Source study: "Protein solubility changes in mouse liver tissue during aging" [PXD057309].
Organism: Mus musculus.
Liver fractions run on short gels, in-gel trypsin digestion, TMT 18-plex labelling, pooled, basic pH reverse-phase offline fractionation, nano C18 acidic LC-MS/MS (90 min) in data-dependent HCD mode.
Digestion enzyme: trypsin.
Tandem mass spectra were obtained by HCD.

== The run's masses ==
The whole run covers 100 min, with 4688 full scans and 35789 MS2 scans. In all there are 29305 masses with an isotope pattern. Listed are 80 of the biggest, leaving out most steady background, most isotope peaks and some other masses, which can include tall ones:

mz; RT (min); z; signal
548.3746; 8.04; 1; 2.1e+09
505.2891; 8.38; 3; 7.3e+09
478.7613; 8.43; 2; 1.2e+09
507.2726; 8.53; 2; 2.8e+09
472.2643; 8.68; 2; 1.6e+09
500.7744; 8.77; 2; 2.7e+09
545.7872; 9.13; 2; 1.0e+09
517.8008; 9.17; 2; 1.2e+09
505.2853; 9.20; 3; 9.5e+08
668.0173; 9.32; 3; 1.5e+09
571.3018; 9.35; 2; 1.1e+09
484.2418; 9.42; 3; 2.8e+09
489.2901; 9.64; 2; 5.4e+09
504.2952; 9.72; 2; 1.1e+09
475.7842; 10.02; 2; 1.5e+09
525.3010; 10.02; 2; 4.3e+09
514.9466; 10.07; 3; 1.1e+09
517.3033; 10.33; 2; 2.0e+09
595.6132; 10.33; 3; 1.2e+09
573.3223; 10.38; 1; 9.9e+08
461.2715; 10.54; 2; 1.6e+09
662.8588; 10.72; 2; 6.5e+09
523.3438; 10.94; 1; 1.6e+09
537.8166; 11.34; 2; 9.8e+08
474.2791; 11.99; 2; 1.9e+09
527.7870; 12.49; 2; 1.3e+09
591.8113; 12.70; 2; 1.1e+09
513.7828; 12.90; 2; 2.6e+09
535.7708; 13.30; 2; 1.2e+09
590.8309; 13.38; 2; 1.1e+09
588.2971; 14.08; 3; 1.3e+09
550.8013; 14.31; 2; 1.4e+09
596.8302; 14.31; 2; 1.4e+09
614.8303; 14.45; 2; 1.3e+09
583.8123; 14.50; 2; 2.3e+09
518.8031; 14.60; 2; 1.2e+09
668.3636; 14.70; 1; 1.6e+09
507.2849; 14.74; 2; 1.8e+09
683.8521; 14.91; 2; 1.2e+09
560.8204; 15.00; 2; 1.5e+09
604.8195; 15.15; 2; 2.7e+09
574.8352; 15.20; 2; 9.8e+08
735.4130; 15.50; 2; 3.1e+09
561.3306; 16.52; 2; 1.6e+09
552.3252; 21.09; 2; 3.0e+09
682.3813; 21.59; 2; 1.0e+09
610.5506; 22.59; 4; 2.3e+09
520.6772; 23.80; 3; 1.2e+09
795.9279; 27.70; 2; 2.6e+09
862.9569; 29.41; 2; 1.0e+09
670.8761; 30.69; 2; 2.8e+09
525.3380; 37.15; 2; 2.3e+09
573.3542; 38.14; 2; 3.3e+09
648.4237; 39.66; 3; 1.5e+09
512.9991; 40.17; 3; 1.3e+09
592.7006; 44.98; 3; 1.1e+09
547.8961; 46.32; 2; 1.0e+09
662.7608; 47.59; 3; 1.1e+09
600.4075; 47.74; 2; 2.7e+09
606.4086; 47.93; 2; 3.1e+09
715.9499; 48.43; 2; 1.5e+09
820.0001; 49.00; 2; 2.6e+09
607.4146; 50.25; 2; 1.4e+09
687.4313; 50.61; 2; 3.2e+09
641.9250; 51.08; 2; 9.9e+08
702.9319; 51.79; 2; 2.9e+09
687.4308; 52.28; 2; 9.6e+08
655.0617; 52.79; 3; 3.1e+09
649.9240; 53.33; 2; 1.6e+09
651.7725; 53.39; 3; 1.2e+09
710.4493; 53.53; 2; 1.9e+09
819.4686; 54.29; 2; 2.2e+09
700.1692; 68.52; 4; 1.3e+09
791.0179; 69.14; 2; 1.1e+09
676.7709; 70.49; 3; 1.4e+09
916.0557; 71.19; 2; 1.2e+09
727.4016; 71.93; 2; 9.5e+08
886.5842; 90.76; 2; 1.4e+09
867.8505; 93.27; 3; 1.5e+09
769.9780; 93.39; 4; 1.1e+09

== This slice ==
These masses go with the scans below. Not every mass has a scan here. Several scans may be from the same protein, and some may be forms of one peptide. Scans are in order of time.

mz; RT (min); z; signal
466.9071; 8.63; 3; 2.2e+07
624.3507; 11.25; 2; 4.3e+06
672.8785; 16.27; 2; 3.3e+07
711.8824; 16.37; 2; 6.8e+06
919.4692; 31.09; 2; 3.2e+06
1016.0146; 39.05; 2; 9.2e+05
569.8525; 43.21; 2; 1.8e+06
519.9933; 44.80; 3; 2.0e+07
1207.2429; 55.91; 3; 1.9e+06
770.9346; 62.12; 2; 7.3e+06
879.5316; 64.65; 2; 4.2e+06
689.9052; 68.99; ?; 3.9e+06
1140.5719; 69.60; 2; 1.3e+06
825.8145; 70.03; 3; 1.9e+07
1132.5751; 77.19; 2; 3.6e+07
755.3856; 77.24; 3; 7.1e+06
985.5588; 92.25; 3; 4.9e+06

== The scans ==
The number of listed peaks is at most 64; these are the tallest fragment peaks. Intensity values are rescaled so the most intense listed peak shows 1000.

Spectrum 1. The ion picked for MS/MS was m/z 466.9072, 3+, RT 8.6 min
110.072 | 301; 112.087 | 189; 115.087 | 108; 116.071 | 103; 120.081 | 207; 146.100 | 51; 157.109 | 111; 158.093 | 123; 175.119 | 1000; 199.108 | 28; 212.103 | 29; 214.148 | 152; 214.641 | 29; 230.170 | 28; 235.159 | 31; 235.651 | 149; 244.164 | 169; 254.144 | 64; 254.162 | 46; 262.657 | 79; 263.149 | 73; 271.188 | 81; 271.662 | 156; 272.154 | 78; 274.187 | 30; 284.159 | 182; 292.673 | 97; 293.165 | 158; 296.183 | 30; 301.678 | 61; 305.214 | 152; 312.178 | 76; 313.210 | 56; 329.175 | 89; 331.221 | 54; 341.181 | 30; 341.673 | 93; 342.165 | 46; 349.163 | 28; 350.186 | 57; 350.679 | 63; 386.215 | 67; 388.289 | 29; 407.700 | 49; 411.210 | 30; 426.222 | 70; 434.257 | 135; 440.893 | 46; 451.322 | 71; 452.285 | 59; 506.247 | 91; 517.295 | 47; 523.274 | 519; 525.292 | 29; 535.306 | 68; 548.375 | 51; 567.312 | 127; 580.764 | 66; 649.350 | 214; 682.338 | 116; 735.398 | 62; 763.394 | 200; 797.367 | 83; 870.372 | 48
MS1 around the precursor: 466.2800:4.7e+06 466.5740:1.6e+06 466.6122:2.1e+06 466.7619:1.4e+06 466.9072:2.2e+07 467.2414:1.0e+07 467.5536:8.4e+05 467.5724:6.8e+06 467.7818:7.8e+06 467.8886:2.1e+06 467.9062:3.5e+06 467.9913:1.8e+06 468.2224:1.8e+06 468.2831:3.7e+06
Peak labels:
- y(1) +R, 175.12
- y(2) +R, 331.22
- y(3)^2+ +R, 244.16
- y(4)^2+ +D, 301.68
- b(1) +[TMTpro]-F, 452.29
- b(2) +D, 567.31
- b(3) +D, 682.34
- b(4) +D, 797.37
- y(1)-H2O, 157.11
- y(1)-NH3, 158.09
- y(2)-H2O, 313.21
- y(3)-NH3^2+, 235.65
- y(4)-H2O^2+, 292.67
- y(4)-NH3^2+, 293.17
- y(5)-H2O^2+, 350.19
- y(5)-NH3^2+, 350.68
- y(6)-H2O^2+, 407.70
- R-NH3 immonium, 112.09
- F immonium, 120.08
- cleaved tag, 305.21
Peptide candidates:
1. [TMTpro]-FDDDDRRR, almost certain

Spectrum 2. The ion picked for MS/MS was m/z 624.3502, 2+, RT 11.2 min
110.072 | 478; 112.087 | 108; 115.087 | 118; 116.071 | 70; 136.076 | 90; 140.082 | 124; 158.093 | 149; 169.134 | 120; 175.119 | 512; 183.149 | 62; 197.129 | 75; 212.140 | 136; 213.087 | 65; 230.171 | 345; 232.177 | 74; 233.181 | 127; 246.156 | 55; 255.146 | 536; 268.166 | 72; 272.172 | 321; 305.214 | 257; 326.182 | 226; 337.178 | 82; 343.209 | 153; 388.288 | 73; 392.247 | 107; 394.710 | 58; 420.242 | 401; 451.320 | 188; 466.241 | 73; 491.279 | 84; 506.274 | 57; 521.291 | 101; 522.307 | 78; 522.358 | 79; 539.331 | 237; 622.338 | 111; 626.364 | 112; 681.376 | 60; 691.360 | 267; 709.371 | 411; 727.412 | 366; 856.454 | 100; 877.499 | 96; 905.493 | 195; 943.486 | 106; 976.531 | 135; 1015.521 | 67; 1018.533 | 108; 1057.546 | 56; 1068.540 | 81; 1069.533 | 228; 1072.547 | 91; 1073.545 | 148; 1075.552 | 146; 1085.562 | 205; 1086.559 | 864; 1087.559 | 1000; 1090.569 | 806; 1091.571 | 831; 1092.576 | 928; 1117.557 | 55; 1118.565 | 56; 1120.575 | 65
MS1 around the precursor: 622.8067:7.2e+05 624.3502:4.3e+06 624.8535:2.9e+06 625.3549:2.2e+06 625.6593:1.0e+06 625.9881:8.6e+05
Peak labels:
- y(1) +R, 175.12
- y(2) +P, 272.17
- y(3) +A, 343.21
- y(5) +PV, 539.33
- y(6) +S, 626.36
- y(7) +T, 727.41
- y(8) +E, 856.45
- b(1) +[TMTpro]-S, 392.25
- b(2) +E, 521.29
- b(3) +T, 622.34
- b(4) +S, 709.37
- b(6) +PV, 905.49
- b(7) +A, 976.53
- y(1)-NH3, 158.09
- y(2)-NH3, 255.15
- y(3)-NH3, 326.18
- y(5)-NH3, 522.31
- b(4)-H2O, 691.36
- a(4), 681.38
- a(6), 877.50
- PVA internal, 268.17
- R-NH3 immonium, 112.09
- cleaved tag, 305.21
Peptide candidates:
1. [TMTpro]-SETSPVAPR, almost certain

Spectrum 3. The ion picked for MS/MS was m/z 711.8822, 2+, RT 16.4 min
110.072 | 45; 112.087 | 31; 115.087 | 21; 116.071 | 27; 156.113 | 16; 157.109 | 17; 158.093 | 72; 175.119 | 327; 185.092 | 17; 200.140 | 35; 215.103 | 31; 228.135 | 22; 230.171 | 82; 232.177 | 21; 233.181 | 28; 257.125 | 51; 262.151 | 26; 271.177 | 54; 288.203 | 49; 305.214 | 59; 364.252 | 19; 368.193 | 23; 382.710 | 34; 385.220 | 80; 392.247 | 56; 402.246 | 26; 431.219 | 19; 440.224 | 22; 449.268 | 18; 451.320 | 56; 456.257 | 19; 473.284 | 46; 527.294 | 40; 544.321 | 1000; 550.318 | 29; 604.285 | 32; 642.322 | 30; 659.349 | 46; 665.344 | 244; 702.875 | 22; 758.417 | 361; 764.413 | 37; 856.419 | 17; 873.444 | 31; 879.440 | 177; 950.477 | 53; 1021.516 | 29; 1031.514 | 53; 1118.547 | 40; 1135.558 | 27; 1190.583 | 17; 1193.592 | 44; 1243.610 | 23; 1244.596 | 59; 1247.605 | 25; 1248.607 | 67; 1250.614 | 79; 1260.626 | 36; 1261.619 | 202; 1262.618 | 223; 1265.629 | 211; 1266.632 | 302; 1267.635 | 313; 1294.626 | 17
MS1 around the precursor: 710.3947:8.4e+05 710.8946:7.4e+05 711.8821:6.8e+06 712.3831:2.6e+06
Peak labels:
- y(1) +R, 175.12
- y(2) +L, 288.20
- y(3) +N, 402.25
- y(4) +A, 473.28
- y(5) +A, 544.32
- y(6) +D, 659.35
- y(7) +V, 758.42
- y(8) +D, 873.44
- y(10) +GT, 1031.51
- b(1) +[TMTpro]-S, 392.25
- b(2) +G, 449.27
- b(3) +T, 550.32
- b(4) +D, 665.34
- b(5) +V, 764.41
- b(6) +D, 879.44
- b(7) +A, 950.48
- b(8) +A, 1021.52
- b(9) +N, 1135.56
- y(1)-H2O, 157.11
- y(1)-NH3, 158.09
- y(2)-NH3, 271.18
- y(3)-NH3, 385.22
- y(4)-NH3, 456.26
- y(5)-NH3, 527.29
- y(6)-NH3, 642.32
- y(8)-NH3, 856.42
- a(1), 364.25
- p-H2O^2+, 702.88
- NL-CO internal, 200.14
- DV internal, 215.10
- NL internal, 228.14
- AAN internal, 257.13
- R-NH3 immonium, 112.09
- cleaved tag, 305.21
Peptide candidates:
1. [TMTpro]-SGTDVDAANLR, almost certain

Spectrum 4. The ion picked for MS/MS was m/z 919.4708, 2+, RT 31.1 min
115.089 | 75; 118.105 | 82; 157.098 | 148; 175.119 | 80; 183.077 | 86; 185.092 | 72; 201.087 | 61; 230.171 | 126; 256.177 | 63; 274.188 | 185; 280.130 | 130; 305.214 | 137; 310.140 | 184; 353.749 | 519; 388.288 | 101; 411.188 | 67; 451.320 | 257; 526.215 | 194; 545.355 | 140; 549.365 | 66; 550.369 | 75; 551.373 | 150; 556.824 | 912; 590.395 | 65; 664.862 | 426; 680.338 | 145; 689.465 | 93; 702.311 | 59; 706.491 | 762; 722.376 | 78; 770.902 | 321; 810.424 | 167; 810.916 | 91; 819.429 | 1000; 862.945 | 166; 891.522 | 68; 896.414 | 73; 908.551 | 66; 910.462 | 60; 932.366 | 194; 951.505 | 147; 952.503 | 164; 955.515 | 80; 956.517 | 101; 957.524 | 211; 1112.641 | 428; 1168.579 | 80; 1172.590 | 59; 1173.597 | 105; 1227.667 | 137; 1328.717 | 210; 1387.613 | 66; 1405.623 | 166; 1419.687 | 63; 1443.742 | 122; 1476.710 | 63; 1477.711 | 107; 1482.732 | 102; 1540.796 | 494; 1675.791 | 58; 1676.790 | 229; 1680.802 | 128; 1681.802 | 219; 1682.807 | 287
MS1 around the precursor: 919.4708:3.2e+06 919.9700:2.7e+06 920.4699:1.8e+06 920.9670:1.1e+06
Peak labels:
- y(1) +K[TMTpro], 451.32
- y(3) +VR, 706.49
- y(5) +SD, 908.55
- y(7) +GF, 1112.64
- y(7)^2+, 556.82
- y(8) +D, 1227.67
- y(9) +T, 1328.72
- y(9)^2+, 664.86
- y(10) +D, 1443.74
- y(10)^2+, 722.38
- y(11) +P, 1540.80
- y(11)^2+, 770.90
- y(12)^2+ +P, 819.43
- y(13)^2+ +S, 862.95
- b(2) +[Acetyl]-AS, 201.09
- b(13), 1387.61
- y(2)-NH3, 590.40
- y(3)-NH3, 689.47
- y(5)-NH3, 891.52
- y(12)-H2O^2+, 810.42
- y(12)-NH3^2+, 810.92
- b(2)-H2O, 183.08
- b(3)-H2O, 280.13
- p-H2O^2+, 910.46
- SP-CO internal, 157.10
- SP internal, 185.09
- VR internal, 256.18
- PPD internal, 310.14
- PPDT internal, 411.19
- PPDTD internal, 526.22
- cleaved tag, 305.21
Peptide candidates:
1. [Acetyl]-ASPPDTDGFSDVRK[TMTpro], almost certain

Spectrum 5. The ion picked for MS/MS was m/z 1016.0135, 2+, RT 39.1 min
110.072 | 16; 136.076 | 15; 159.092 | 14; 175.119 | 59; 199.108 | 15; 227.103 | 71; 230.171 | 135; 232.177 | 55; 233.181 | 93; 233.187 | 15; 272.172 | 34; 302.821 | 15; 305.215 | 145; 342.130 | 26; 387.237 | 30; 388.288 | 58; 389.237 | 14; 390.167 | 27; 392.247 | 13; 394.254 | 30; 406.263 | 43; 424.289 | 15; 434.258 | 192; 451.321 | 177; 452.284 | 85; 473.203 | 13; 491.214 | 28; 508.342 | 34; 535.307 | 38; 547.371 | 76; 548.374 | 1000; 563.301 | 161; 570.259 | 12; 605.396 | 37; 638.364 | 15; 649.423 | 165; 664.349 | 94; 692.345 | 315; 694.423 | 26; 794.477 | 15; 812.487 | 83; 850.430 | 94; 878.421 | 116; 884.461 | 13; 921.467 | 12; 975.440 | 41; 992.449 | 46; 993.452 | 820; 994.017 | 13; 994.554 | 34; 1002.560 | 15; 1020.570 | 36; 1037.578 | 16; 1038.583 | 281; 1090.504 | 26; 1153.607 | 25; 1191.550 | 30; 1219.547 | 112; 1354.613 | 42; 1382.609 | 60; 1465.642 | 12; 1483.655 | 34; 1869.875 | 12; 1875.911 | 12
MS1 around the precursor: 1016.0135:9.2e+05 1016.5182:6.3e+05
Peak labels:
- y(1) +K[TMTpro], 451.32
- y(2) +P, 548.37
- y(3) +T, 649.42
- y(4) +Y, 812.49
- y(6) +PE, 1038.58
- y(7) +D, 1153.61
- b(1) +[TMTpro]-E, 434.26
- b(2) +E, 563.30
- b(3) +E, 692.35
- b(4) +W, 878.42
- b(5) +D, 993.45
- b(6) +P, 1090.50
- b(7) +E, 1219.55
- b(8) +Y, 1382.61
- b(9) +T, 1483.66
- y(4)-H2O, 794.48
- y(6)-H2O, 1020.57
- b(5)-H2O, 975.44
- b(9)-H2O, 1465.64
- a(1), 406.26
- a(2), 535.31
- a(3), 664.35
- a(4), 850.43
- a(7), 1191.55
- a(8), 1354.61
- TP internal, 199.11
- PE internal, 227.10
- DPE internal, 342.13
- PEY internal, 390.17
- PEYT internal, 491.21
- Y immonium, 136.08
- W immonium, 159.09
- cleaved tag, 305.22
Peptide candidates:
1. [TMTpro]-EEEWDPEYTPK[TMTpro], almost certain

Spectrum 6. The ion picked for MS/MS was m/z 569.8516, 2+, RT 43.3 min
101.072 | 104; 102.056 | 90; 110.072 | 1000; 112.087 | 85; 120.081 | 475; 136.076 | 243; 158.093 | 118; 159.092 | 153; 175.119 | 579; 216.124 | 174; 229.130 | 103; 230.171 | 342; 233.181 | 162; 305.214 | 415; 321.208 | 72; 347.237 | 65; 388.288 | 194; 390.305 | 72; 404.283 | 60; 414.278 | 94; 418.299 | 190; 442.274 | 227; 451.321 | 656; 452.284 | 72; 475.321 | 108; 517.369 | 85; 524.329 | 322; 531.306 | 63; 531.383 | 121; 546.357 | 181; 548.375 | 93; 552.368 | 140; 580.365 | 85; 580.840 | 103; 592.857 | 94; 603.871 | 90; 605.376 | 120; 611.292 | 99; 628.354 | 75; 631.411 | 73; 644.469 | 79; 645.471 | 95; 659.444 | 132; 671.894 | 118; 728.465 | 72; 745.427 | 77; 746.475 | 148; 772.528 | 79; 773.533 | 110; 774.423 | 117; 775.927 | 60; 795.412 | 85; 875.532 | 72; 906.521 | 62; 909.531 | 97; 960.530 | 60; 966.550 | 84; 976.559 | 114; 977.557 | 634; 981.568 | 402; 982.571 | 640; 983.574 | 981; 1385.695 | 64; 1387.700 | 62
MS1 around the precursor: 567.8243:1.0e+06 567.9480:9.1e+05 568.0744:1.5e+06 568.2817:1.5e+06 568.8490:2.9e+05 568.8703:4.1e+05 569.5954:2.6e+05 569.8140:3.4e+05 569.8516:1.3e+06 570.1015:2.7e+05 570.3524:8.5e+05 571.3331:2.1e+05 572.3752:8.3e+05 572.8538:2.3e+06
Peak labels:
- y(1) +R, 175.12
- b(2) +[TMTpro]-GI, 475.32
- b(3) +A, 546.36
- b(4) +I, 659.44
- b(5) +S, 746.48
- y(1)-NH3, 158.09
- y(2)-NH3, 229.13
- b(5)-H2O, 728.47
- b(6)-H2O, 875.53
- R-NH3 immonium, 112.09
- F immonium, 120.08
- cleaved tag, 305.21
Peptide candidates:
1. [TMTpro]-GIAISFAR, almost certain

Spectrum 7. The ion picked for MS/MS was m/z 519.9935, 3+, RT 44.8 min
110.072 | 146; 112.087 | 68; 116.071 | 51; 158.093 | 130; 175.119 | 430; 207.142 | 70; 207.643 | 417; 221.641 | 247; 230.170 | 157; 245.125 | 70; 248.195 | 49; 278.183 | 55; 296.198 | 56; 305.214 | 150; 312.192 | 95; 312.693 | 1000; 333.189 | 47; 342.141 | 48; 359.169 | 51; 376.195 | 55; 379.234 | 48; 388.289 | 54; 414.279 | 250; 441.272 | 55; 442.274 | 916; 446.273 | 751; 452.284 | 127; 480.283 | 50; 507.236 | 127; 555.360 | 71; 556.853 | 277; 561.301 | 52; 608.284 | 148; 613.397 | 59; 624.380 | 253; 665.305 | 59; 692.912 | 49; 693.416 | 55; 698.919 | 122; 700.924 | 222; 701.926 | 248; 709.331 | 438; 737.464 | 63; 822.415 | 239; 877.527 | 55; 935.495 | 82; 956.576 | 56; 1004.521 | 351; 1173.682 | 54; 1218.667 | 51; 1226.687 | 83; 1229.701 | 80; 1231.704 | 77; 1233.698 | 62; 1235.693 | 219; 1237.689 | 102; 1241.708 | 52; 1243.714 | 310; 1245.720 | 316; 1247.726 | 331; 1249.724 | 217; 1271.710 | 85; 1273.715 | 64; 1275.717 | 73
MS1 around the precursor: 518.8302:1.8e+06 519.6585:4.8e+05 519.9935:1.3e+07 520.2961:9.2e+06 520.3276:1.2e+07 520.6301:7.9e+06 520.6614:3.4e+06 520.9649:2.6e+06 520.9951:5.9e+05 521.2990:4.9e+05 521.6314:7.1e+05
Peak labels:
- y(1) +R, 175.12
- y(3) +AS, 333.19
- y(4) +L, 446.27
- y(5) +D, 561.30
- b(1) +[TMTpro]-F, 452.28
- b(4)^2+ +LK[TMTpro]D, 556.85
- b(5)^2+ +L, 613.40
- y(1)-NH3, 158.09
- y(2)-NH3, 245.13
- R-NH3 immonium, 112.09
- cleaved tag, 305.21
Peptide candidates:
1. [TMTpro]-FLK[TMTpro]DLASR, almost certain

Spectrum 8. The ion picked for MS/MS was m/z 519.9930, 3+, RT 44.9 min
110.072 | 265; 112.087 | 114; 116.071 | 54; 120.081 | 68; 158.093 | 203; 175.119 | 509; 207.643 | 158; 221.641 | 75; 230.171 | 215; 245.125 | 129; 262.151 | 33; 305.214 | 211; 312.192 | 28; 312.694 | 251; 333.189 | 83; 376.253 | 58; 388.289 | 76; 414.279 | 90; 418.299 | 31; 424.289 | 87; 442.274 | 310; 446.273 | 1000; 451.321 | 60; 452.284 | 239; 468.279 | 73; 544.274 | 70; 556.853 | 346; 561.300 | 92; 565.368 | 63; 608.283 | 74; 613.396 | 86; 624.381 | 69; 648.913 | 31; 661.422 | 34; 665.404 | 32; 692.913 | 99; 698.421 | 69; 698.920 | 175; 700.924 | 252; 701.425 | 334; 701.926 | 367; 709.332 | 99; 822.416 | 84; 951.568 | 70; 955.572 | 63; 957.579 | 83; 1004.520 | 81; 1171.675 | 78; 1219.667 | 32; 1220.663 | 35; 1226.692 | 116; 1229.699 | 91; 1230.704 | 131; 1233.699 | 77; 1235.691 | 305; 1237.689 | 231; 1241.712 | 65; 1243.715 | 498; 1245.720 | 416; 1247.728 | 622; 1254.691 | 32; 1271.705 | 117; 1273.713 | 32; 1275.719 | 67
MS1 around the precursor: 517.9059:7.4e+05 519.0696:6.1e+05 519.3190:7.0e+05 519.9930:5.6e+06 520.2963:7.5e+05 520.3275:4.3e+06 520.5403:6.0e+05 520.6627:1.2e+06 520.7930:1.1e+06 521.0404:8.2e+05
The same precursor as scan 7 and at about the same time. Recurring here: scan 7's b(1), b(4)^2+, b(5)^2+, y(1), y(3), y(4) and y(5).
Peak labels:
- y(1) +R, 175.12
- y(2) +S, 262.15
- y(3) +A, 333.19
- y(4) +L, 446.27
- y(5) +D, 561.30
- b(1) +[TMTpro]-F, 452.28
- b(2) +L, 565.37
- b(4)^2+ +K[TMTpro]D, 556.85
- b(5)^2+ +L, 613.40
- b(6)^2+ +A, 648.91
- y(1)-NH3, 158.09
- y(2)-NH3, 245.13
- y(5)-NH3, 544.27
- a(1), 424.29
- LK[TMTpro]D internal, 661.42
- R-NH3 immonium, 112.09
- F immonium, 120.08
- cleaved tag, 305.21
Peptide candidates:
1. [TMTpro]-FLK[TMTpro]DLASR, almost certain

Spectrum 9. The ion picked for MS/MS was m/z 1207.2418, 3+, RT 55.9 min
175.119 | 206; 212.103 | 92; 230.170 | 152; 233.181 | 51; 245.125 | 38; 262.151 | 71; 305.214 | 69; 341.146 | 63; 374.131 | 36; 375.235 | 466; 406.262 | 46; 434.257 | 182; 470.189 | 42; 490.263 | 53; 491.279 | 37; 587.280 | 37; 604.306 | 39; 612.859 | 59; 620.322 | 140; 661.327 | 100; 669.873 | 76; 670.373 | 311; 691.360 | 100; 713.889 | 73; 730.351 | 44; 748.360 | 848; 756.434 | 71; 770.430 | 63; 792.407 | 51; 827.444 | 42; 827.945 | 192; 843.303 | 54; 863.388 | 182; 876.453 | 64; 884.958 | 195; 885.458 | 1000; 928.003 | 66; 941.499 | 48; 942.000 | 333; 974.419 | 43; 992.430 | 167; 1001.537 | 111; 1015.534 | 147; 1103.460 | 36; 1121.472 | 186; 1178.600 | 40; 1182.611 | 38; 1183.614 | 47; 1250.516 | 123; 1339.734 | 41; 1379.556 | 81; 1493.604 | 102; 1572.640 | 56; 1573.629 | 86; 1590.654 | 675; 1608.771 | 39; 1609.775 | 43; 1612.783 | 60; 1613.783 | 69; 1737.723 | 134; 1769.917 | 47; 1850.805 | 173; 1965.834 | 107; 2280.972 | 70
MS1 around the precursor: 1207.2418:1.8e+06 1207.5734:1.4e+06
Peak labels:
- y(1) +R, 175.12
- y(2) +S, 262.15
- y(3) +L, 375.24
- y(4) +D, 490.26
- y(5) +N, 604.31
- y(6) +G, 661.33
- y(7) +S, 748.36
- y(8) +D, 863.39
- y(9) +E, 992.43
- y(10) +E, 1121.47
- y(11) +E, 1250.52
- y(12) +E, 1379.56
- y(13) +N, 1493.60
- y(14) +P, 1590.65
- y(15) +F, 1737.72
- y(16) +L, 1850.81
- y(17) +D, 1965.83
- y(20) +SLD, 2280.97
- b(1) +[TMTpro]-E, 434.26
- b(2) +G, 491.28
- b(3) +E, 620.32
- b(4) +A, 691.36
- b(5) +T, 792.41
- b(6)^2+ +K[TMTpro], 612.86
- b(7) +D, 1339.73
- b(7)^2+, 670.37
- b(8)^2+ +S, 713.89
- b(9)^2+ +L, 770.43
- b(10)^2+ +D, 827.95
- b(11) +D, 1769.92
- b(11)^2+, 885.46
- b(12)^2+ +L, 942.00
- b(13)^2+ +F, 1015.53
- y(2)-NH3, 245.13
- y(5)-NH3, 587.28
- y(7)-H2O, 730.35
- y(9)-H2O, 974.42
- y(10)-H2O, 1103.46
- y(14)-H2O, 1572.64
- y(14)-NH3, 1573.63
- b(11)-H2O^2+, 876.45
- a(1), 406.26
- PN internal, 212.10
- PNE internal, 341.15
- DSGN internal, 374.13
- PNEE internal, 470.19
- cleaved tag, 305.21
Peptide candidates:
1. [TMTpro]-EGEATK[TMTpro]DSLDDLFPNEEEEDSGNDLSR, almost certain

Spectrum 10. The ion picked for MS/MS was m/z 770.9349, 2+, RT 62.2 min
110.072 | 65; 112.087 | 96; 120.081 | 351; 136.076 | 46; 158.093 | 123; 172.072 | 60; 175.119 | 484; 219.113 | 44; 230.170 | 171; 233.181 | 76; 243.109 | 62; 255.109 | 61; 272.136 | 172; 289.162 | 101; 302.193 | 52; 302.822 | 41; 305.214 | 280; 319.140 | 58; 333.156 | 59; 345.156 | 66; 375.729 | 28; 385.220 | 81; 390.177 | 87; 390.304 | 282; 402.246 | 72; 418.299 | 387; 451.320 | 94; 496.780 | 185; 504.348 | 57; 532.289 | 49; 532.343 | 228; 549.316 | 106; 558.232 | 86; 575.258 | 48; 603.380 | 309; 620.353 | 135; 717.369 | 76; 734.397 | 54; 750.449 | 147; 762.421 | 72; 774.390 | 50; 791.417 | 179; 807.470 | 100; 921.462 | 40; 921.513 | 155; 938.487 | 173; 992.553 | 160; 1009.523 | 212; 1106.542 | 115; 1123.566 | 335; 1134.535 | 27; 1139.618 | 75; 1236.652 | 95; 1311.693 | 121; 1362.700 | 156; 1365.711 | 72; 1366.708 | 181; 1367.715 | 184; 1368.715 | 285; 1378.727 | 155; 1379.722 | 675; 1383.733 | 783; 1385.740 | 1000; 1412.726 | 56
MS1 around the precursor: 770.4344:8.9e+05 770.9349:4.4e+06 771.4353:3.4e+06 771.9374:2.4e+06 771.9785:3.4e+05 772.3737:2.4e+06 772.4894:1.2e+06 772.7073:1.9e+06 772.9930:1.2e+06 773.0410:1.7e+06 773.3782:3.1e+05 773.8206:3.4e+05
Peak labels:
- y(1) +R, 175.12
- y(2) +N, 289.16
- y(3) +L, 402.25
- y(4) +F, 549.32
- y(5) +A, 620.35
- y(6) +N, 734.40
- y(7) +G, 791.42
- y(8) +F, 938.49
- y(9) +A, 1009.52
- y(10) +N, 1123.57
- b(1) +[TMTpro]-L, 418.30
- b(2) +N, 532.34
- b(3) +A, 603.38
- b(4) +F, 750.45
- b(5) +G, 807.47
- b(6) +N, 921.51
- b(7) +A, 992.55
- b(8) +F, 1139.62
- y(1)-NH3, 158.09
- y(2)-NH3, 272.14
- y(3)-NH3, 385.22
- y(4)-NH3, 532.29
- y(6)-NH3, 717.37
- y(7)-NH3, 774.39
- y(8)-NH3, 921.46
- y(10)-NH3, 1106.54
- a(1), 390.30
- a(2), 504.35
- p-NH3^2+, 762.42
- GN internal, 172.07
- AF internal, 219.11
- GNA internal, 243.11
- FGN internal, 319.14
- NAF internal, 333.16
- NAFG internal, 390.18
- R-NH3 immonium, 112.09
- F immonium, 120.08
- cleaved tag, 305.21
Peptide candidates:
1. [TMTpro]-LNAFGNAFLNR, almost certain

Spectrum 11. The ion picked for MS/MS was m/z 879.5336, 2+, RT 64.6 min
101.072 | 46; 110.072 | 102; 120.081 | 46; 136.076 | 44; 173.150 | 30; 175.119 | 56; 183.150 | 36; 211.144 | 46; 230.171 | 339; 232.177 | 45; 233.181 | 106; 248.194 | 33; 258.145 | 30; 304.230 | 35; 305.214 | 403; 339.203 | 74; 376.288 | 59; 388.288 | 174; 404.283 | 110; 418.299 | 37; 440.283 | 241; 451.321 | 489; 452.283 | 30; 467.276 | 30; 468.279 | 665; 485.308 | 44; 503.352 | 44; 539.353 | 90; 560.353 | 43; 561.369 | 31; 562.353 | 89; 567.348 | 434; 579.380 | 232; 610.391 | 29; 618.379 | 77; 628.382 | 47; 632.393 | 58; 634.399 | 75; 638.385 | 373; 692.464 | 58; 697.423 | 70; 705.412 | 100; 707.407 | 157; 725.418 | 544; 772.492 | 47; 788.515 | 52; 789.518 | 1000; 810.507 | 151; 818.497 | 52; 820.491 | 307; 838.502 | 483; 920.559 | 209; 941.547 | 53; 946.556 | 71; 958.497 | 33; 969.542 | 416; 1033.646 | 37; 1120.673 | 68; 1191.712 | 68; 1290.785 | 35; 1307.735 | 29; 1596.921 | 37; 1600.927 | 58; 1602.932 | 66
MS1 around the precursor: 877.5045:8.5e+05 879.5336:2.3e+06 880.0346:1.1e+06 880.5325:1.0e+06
Peak labels:
- y(1) +K[TMTpro], 451.32
- y(2) +Q, 579.38
- y(3) +L, 692.46
- y(4) +P, 789.52
- y(5) +M, 920.56
- y(6) +L, 1033.65
- y(7) +S, 1120.67
- y(8) +A, 1191.71
- y(9) +V, 1290.79
- b(1) +[TMTpro]-Y, 468.28
- b(2) +V, 567.35
- b(3) +A, 638.39
- b(4) +S, 725.42
- b(5) +L, 838.50
- b(6) +M, 969.54
- b(9) +PLQ, 1307.74
- y(2)-H2O, 561.37
- y(2)-NH3, 562.35
- y(4)-NH3, 772.49
- b(4)-H2O, 707.41
- b(5)-H2O, 820.49
- a(1), 440.28
- a(2), 539.35
- a(3), 610.39
- a(4), 697.42
- a(5), 810.51
- a(6), 941.55
- PL-CO internal, 183.15
- PL internal, 211.14
- VAS internal, 258.15
- PLQ internal, 339.20
- Q immonium, 101.07
- Y immonium, 136.08
- cleaved tag, 305.21
Peptide candidates:
1. [TMTpro]-YVASLMPLQK[TMTpro], almost certain

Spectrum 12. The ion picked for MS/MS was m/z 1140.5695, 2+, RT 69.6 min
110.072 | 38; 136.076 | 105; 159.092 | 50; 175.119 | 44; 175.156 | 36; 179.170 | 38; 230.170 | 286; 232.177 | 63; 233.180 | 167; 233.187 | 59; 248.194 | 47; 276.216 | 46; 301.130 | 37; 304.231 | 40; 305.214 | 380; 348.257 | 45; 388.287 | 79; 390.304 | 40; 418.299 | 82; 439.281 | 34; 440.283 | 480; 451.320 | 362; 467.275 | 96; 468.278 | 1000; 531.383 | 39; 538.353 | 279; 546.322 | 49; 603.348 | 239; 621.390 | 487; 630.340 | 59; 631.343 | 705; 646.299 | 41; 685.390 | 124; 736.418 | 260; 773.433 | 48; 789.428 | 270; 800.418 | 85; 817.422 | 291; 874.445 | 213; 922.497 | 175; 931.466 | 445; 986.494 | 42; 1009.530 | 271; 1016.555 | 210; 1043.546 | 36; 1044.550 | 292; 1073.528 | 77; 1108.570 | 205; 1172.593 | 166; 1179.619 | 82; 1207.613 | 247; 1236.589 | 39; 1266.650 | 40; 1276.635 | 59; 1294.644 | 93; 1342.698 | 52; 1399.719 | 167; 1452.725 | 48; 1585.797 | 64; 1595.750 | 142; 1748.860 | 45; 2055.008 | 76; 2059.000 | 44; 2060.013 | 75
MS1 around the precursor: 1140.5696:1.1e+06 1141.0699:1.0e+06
Peak labels:
- y(1) +K[TMTpro], 451.32
- y(2) +S, 538.35
- y(3) +M[Oxidation], 685.39
- y(4) +D, 800.42
- y(5) +W, 986.49
- y(6) +S, 1073.53
- y(7) +Y, 1236.59
- b(1) +[TMTpro]-Y, 468.28
- b(2) +Y, 631.34
- b(3) +W, 817.42
- b(4) +G, 874.45
- b(5) +G, 931.47
- b(6) +L, 1044.55
- b(7) +Y, 1207.61
- b(8) +S, 1294.64
- b(10) +WD, 1595.75
- y(3)-CH4SO, 621.39
- y(4)-CH4SO, 736.42
- y(5)-CH4SO, 922.50
- y(6)-CH4SO, 1009.53
- y(7)-CH4SO, 1172.59
- y(9)-CH4SO, 1342.70
- y(10)-CH4SO, 1399.72
- y(11)-CH4SO, 1585.80
- y(12)-CH4SO, 1748.86
- b(8)-H2O, 1276.64
- a(1), 440.28
- a(2), 603.35
- a(3), 789.43
- a(6), 1016.56
- a(7), 1179.62
- a(8), 1266.65
- p-CH4SO^2+, 1108.57
- WGG internal, 301.13
- Y immonium, 136.08
- W immonium, 159.09
- cleaved tag, 305.21
Peptide candidates:
1. [TMTpro]-YYWGGLYSWDM[Oxidation]SK[TMTpro], almost certain

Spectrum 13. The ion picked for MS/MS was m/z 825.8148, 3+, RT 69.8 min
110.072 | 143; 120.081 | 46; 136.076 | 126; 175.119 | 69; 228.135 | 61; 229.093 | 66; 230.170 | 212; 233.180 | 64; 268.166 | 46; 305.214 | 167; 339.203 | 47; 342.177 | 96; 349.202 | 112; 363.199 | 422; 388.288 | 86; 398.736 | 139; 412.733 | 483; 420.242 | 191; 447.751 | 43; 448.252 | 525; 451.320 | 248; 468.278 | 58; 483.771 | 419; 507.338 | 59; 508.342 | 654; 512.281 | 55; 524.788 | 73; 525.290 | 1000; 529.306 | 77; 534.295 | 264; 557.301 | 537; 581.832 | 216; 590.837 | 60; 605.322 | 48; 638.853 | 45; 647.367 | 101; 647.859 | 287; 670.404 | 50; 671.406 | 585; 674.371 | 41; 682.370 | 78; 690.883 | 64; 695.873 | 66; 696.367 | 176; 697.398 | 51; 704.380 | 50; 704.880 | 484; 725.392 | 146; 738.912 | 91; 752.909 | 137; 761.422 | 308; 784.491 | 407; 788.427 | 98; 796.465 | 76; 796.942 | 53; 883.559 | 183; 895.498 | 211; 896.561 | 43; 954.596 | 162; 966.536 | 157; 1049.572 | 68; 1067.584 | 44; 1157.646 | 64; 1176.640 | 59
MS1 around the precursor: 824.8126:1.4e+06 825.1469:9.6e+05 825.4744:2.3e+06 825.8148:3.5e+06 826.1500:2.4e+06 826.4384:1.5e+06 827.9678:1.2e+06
Peak labels:
- y(1) +K[TMTpro], 451.32
- y(2) +G, 508.34
- y(3) +Y, 671.41
- y(4) +L, 784.49
- y(5) +V, 883.56
- y(6) +A, 954.60
- b(1) +[TMTpro]-D, 420.24
- b(2) +H, 557.30
- b(4) +PA, 725.39
- b(4)^2+, 363.20
- b(5)^2+ +V, 412.73
- b(6) +A, 895.50
- b(6)^2+, 448.25
- b(7) +A, 966.54
- b(7)^2+, 483.77
- b(8) +T, 1067.58
- b(8)^2+, 534.30
- b(9)^2+ +L, 590.84
- b(10)^2+ +N, 647.86
- b(11)^2+ +N, 704.88
- b(12)^2+ +L, 761.42
- b(13)^2+ +A, 796.94
- b(8)-H2O, 1049.57
- b(8)-H2O^2+, 525.29
- b(9)-H2O^2+, 581.83
- b(10)-H2O^2+, 638.85
- b(11)-H2O^2+, 695.87
- b(11)-NH3^2+, 696.37
- b(12)-NH3^2+, 752.91
- b(13)-NH3^2+, 788.43
- a(2), 529.31
- a(4), 697.40
- LN internal, 228.14
- NN internal, 229.09
- PAV internal, 268.17
- PAVA internal, 339.20
- LNN internal, 342.18
- H immonium, 110.07
- Y immonium, 136.08
- cleaved tag, 305.21
Peptide candidates:
1. [TMTpro]-DHPAVAATLNNLAVLYGK[TMTpro], almost certain

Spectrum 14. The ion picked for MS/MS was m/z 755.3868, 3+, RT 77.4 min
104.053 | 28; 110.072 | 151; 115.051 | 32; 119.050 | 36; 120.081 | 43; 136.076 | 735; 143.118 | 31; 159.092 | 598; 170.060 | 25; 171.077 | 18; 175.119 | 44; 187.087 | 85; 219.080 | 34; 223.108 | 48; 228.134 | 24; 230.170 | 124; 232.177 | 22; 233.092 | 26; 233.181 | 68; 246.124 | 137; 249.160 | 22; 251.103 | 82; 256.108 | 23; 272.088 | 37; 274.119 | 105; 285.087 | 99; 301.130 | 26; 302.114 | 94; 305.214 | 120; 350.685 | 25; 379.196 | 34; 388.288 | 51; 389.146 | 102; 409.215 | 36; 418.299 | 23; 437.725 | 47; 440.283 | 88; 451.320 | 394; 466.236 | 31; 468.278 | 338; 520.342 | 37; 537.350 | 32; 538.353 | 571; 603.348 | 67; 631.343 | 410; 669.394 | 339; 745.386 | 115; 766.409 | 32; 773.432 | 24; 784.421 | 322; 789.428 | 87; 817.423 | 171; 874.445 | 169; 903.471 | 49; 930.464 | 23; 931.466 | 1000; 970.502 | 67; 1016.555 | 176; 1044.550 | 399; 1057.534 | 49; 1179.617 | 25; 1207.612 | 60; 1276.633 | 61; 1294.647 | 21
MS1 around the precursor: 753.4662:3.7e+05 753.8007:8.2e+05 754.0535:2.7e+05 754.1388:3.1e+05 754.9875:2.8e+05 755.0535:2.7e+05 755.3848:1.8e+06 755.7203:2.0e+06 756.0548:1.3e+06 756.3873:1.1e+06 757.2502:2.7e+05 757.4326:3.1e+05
Relative to scan 12, the neutral mass is about 15.99 Da lighter. The peaks in common include scan 12's b(3), b(4), b(5), b(6), b(7), b(8), y(1) and y(2). Shifted by that mass: that scan's y(3) to 669.39, y(4) to 784.42, y(5) to 970.50, y(6) to 1057.53.
Peak labels:
- y(1) +K[TMTpro], 451.32
- y(2) +S, 538.35
- y(3) +M, 669.39
- y(4) +D, 784.42
- y(5) +W, 970.50
- y(6) +S, 1057.53
- b(1) +[TMTpro]-Y, 468.28
- b(2) +Y, 631.34
- b(3) +W, 817.42
- b(4) +G, 874.45
- b(5) +G, 931.47
- b(6) +L, 1044.55
- b(7) +Y, 1207.61
- b(8) +S, 1294.65
- y(2)-H2O, 520.34
- y(4)-H2O, 766.41
- b(8)-H2O, 1276.63
- a(1), 440.28
- a(2), 603.35
- a(3), 789.43
- a(5), 903.47
- a(6), 1016.56
- a(7), 1179.62
- GG internal, 115.05
- MS internal, 219.08
- YS-CO internal, 223.11
- GGL internal, 228.13
- YS-H2O internal, 233.09
- SW-CO internal, 246.12
- YS internal, 251.10
- SW-H2O internal, 256.11
- SW internal, 274.12
- WGG internal, 301.13
- WD internal, 302.11
- SWD internal, 389.15
- M immonium, 104.05
- Y immonium, 136.08
- W immonium, 159.09
- cleaved tag, 305.21
Peptide candidates:
1. [TMTpro]-YYWGGLYSWDMSK[TMTpro], almost certain

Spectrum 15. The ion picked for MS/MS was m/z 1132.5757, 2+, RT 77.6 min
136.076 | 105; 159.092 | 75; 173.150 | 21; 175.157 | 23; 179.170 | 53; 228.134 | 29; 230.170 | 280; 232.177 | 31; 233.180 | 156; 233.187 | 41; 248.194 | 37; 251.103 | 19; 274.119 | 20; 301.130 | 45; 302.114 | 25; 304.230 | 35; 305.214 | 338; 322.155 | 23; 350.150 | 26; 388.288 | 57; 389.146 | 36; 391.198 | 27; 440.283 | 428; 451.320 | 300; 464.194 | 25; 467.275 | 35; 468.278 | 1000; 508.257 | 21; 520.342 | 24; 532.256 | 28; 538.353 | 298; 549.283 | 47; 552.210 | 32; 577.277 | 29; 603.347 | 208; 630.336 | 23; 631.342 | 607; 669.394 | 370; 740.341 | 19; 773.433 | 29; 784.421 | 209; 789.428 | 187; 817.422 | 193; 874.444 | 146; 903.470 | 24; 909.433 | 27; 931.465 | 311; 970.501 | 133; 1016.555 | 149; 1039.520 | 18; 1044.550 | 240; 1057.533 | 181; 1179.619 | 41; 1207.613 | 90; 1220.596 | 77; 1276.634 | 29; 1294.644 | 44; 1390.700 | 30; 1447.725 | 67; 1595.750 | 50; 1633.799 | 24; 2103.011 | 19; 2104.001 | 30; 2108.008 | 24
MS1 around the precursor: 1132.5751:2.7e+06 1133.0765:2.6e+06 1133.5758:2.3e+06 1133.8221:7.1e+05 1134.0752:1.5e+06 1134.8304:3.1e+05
The same neutral mass as scan 14, in a different charge state and at about the same time. Shared peaks include scan 14's b(7), b(8), y(1), y(2), y(3), y(4), y(5) and y(6).
Peak labels:
- y(1) +K[TMTpro], 451.32
- y(2) +S, 538.35
- y(3) +M, 669.39
- y(4) +D, 784.42
- y(5) +W, 970.50
- y(6) +S, 1057.53
- y(7) +Y, 1220.60
- y(9) +GL, 1390.70
- y(10) +G, 1447.73
- y(11) +W, 1633.80
- b(1) +[TMTpro]-Y, 468.28
- b(2) +Y, 631.34
- b(3) +W, 817.42
- b(4) +G, 874.44
- b(5) +G, 931.47
- b(6) +L, 1044.55
- b(7) +Y, 1207.61
- b(8) +S, 1294.64
- b(10) +WD, 1595.75
- y(2)-H2O, 520.34
- y(6)-H2O, 1039.52
- b(8)-H2O, 1276.63
- a(1), 440.28
- a(2), 603.35
- a(3), 789.43
- a(5), 903.47
- a(6), 1016.56
- a(7), 1179.62
- GGL internal, 228.13
- YS internal, 251.10
- SW internal, 274.12
- WGG internal, 301.13
- WD internal, 302.11
- YW-CO internal, 322.16
- YW internal, 350.15
- SWD internal, 389.15
- GGLY internal, 391.20
- YWGG internal, 464.19
- YSWD internal, 552.21
- Y immonium, 136.08
- W immonium, 159.09
- cleaved tag, 305.21
Peptide candidates:
1. [TMTpro]-YYWGGLYSWDMSK[TMTpro], almost certain

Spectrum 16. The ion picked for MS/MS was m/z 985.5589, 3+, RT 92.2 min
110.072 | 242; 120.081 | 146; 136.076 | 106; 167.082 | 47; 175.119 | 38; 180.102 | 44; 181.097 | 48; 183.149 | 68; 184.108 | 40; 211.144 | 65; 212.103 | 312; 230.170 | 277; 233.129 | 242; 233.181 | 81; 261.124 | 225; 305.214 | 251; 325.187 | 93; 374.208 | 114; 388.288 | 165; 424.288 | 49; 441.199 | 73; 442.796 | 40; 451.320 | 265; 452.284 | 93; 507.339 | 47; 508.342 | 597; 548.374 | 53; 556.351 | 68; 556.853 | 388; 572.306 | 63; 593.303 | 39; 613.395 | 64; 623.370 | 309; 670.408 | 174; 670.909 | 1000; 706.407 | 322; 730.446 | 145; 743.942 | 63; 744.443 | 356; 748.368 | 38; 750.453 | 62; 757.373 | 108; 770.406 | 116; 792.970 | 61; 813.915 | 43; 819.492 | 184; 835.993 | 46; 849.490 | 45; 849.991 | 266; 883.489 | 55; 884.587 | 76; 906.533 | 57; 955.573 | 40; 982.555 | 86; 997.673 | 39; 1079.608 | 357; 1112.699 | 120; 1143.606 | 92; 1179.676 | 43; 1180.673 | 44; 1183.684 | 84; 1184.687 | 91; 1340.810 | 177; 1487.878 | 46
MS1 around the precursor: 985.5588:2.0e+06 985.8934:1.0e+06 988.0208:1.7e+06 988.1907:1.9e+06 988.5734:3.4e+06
Peak labels:
- y(1) +K[TMTpro], 451.32
- y(2) +G, 508.34
- y(3) +D, 623.37
- y(4) +M[Oxidation], 770.41
- y(5) +L, 883.49
- y(7) +PY, 1143.61
- y(7)^2+, 572.31
- b(1) +[TMTpro]-F, 452.28
- b(2) +K[TMTpro], 884.59
- b(2)^2+, 442.80
- b(3) +L, 997.67
- b(4) +D, 1112.70
- b(4)^2+, 556.85
- b(5)^2+ +L, 613.40
- b(6) +D, 1340.81
- b(6)^2+, 670.91
- b(7) +F, 1487.88
- b(7)^2+, 744.44
- b(8)^2+ +P, 792.97
- b(9)^2+ +N, 849.99
- b(10)^2+ +L, 906.53
- y(4)-CH4SO, 706.41
- y(5)-CH4SO, 819.49
- y(6)-CH4SO, 982.56
- y(7)-CH4SO, 1079.61
- a(1), 424.29
- LP-CO internal, 183.15
- PN-CO internal, 184.11
- LP internal, 211.14
- PN internal, 212.10
- PY-CO internal, 233.13
- PY internal, 261.12
- PNL internal, 325.19
- LPY internal, 374.21
- F immonium, 120.08
- Y immonium, 136.08
- cleaved tag, 305.21
Peptide candidates:
1. [TMTpro]-FK[TMTpro]LDLDFPNLPYLM[Oxidation]DGK[TMTpro], almost certain

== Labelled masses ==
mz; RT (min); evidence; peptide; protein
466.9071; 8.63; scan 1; [TMTpro]-FDDDDRRR; Ssb
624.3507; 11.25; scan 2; [TMTpro]-SETSPVAPR; Rapgef2
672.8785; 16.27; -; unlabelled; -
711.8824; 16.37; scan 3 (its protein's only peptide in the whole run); [TMTpro]-SGTDVDAANLR; Casp3 (rests on one peptide)
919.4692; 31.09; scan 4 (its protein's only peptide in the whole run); [Acetyl]-ASPPDTDGFSDVRK[TMTpro]; Irs1 (rests on one peptide)
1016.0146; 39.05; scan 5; [TMTpro]-EEEWDPEYTPK[TMTpro]; Bclaf1 (or a close relative)
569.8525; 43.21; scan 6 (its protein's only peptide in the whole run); [TMTpro]-GIAISFAR; Ehhadh (rests on one peptide)
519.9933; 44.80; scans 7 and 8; [TMTpro]-FLK[TMTpro]DLASR; Apex1
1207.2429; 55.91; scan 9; [TMTpro]-EGEATK[TMTpro]DSLDDLFPNEEEEDSGNDLSR; Klc4
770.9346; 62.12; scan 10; [TMTpro]-LNAFGNAFLNR; Ehd1 (or a close relative)
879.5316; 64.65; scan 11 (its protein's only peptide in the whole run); [TMTpro]-YVASLMPLQK[TMTpro]; Dennd6a (rests on one peptide)
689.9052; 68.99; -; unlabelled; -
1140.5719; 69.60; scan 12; [TMTpro]-YYWGGLYSWDM[Oxidation]SK[TMTpro]; Fgb
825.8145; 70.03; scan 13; [TMTpro]-DHPAVAATLNNLAVLYGK[TMTpro]; Klc4 (or a close relative)
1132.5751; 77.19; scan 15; [TMTpro]-YYWGGLYSWDMSK[TMTpro]; Fgb
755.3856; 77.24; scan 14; [TMTpro]-YYWGGLYSWDMSK[TMTpro]; Fgb
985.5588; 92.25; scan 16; [TMTpro]-FK[TMTpro]LDLDFPNLPYLM[Oxidation]DGK[TMTpro]; Gstm5

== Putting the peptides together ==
- Scans 9 and 13: 2 peptides of Kinesin light chain 4 (Klc4, Q9DBS5). These scans cover residues 167-193 and 290-307 of its 619 residues. 1 of the peptides could also come from a close relative.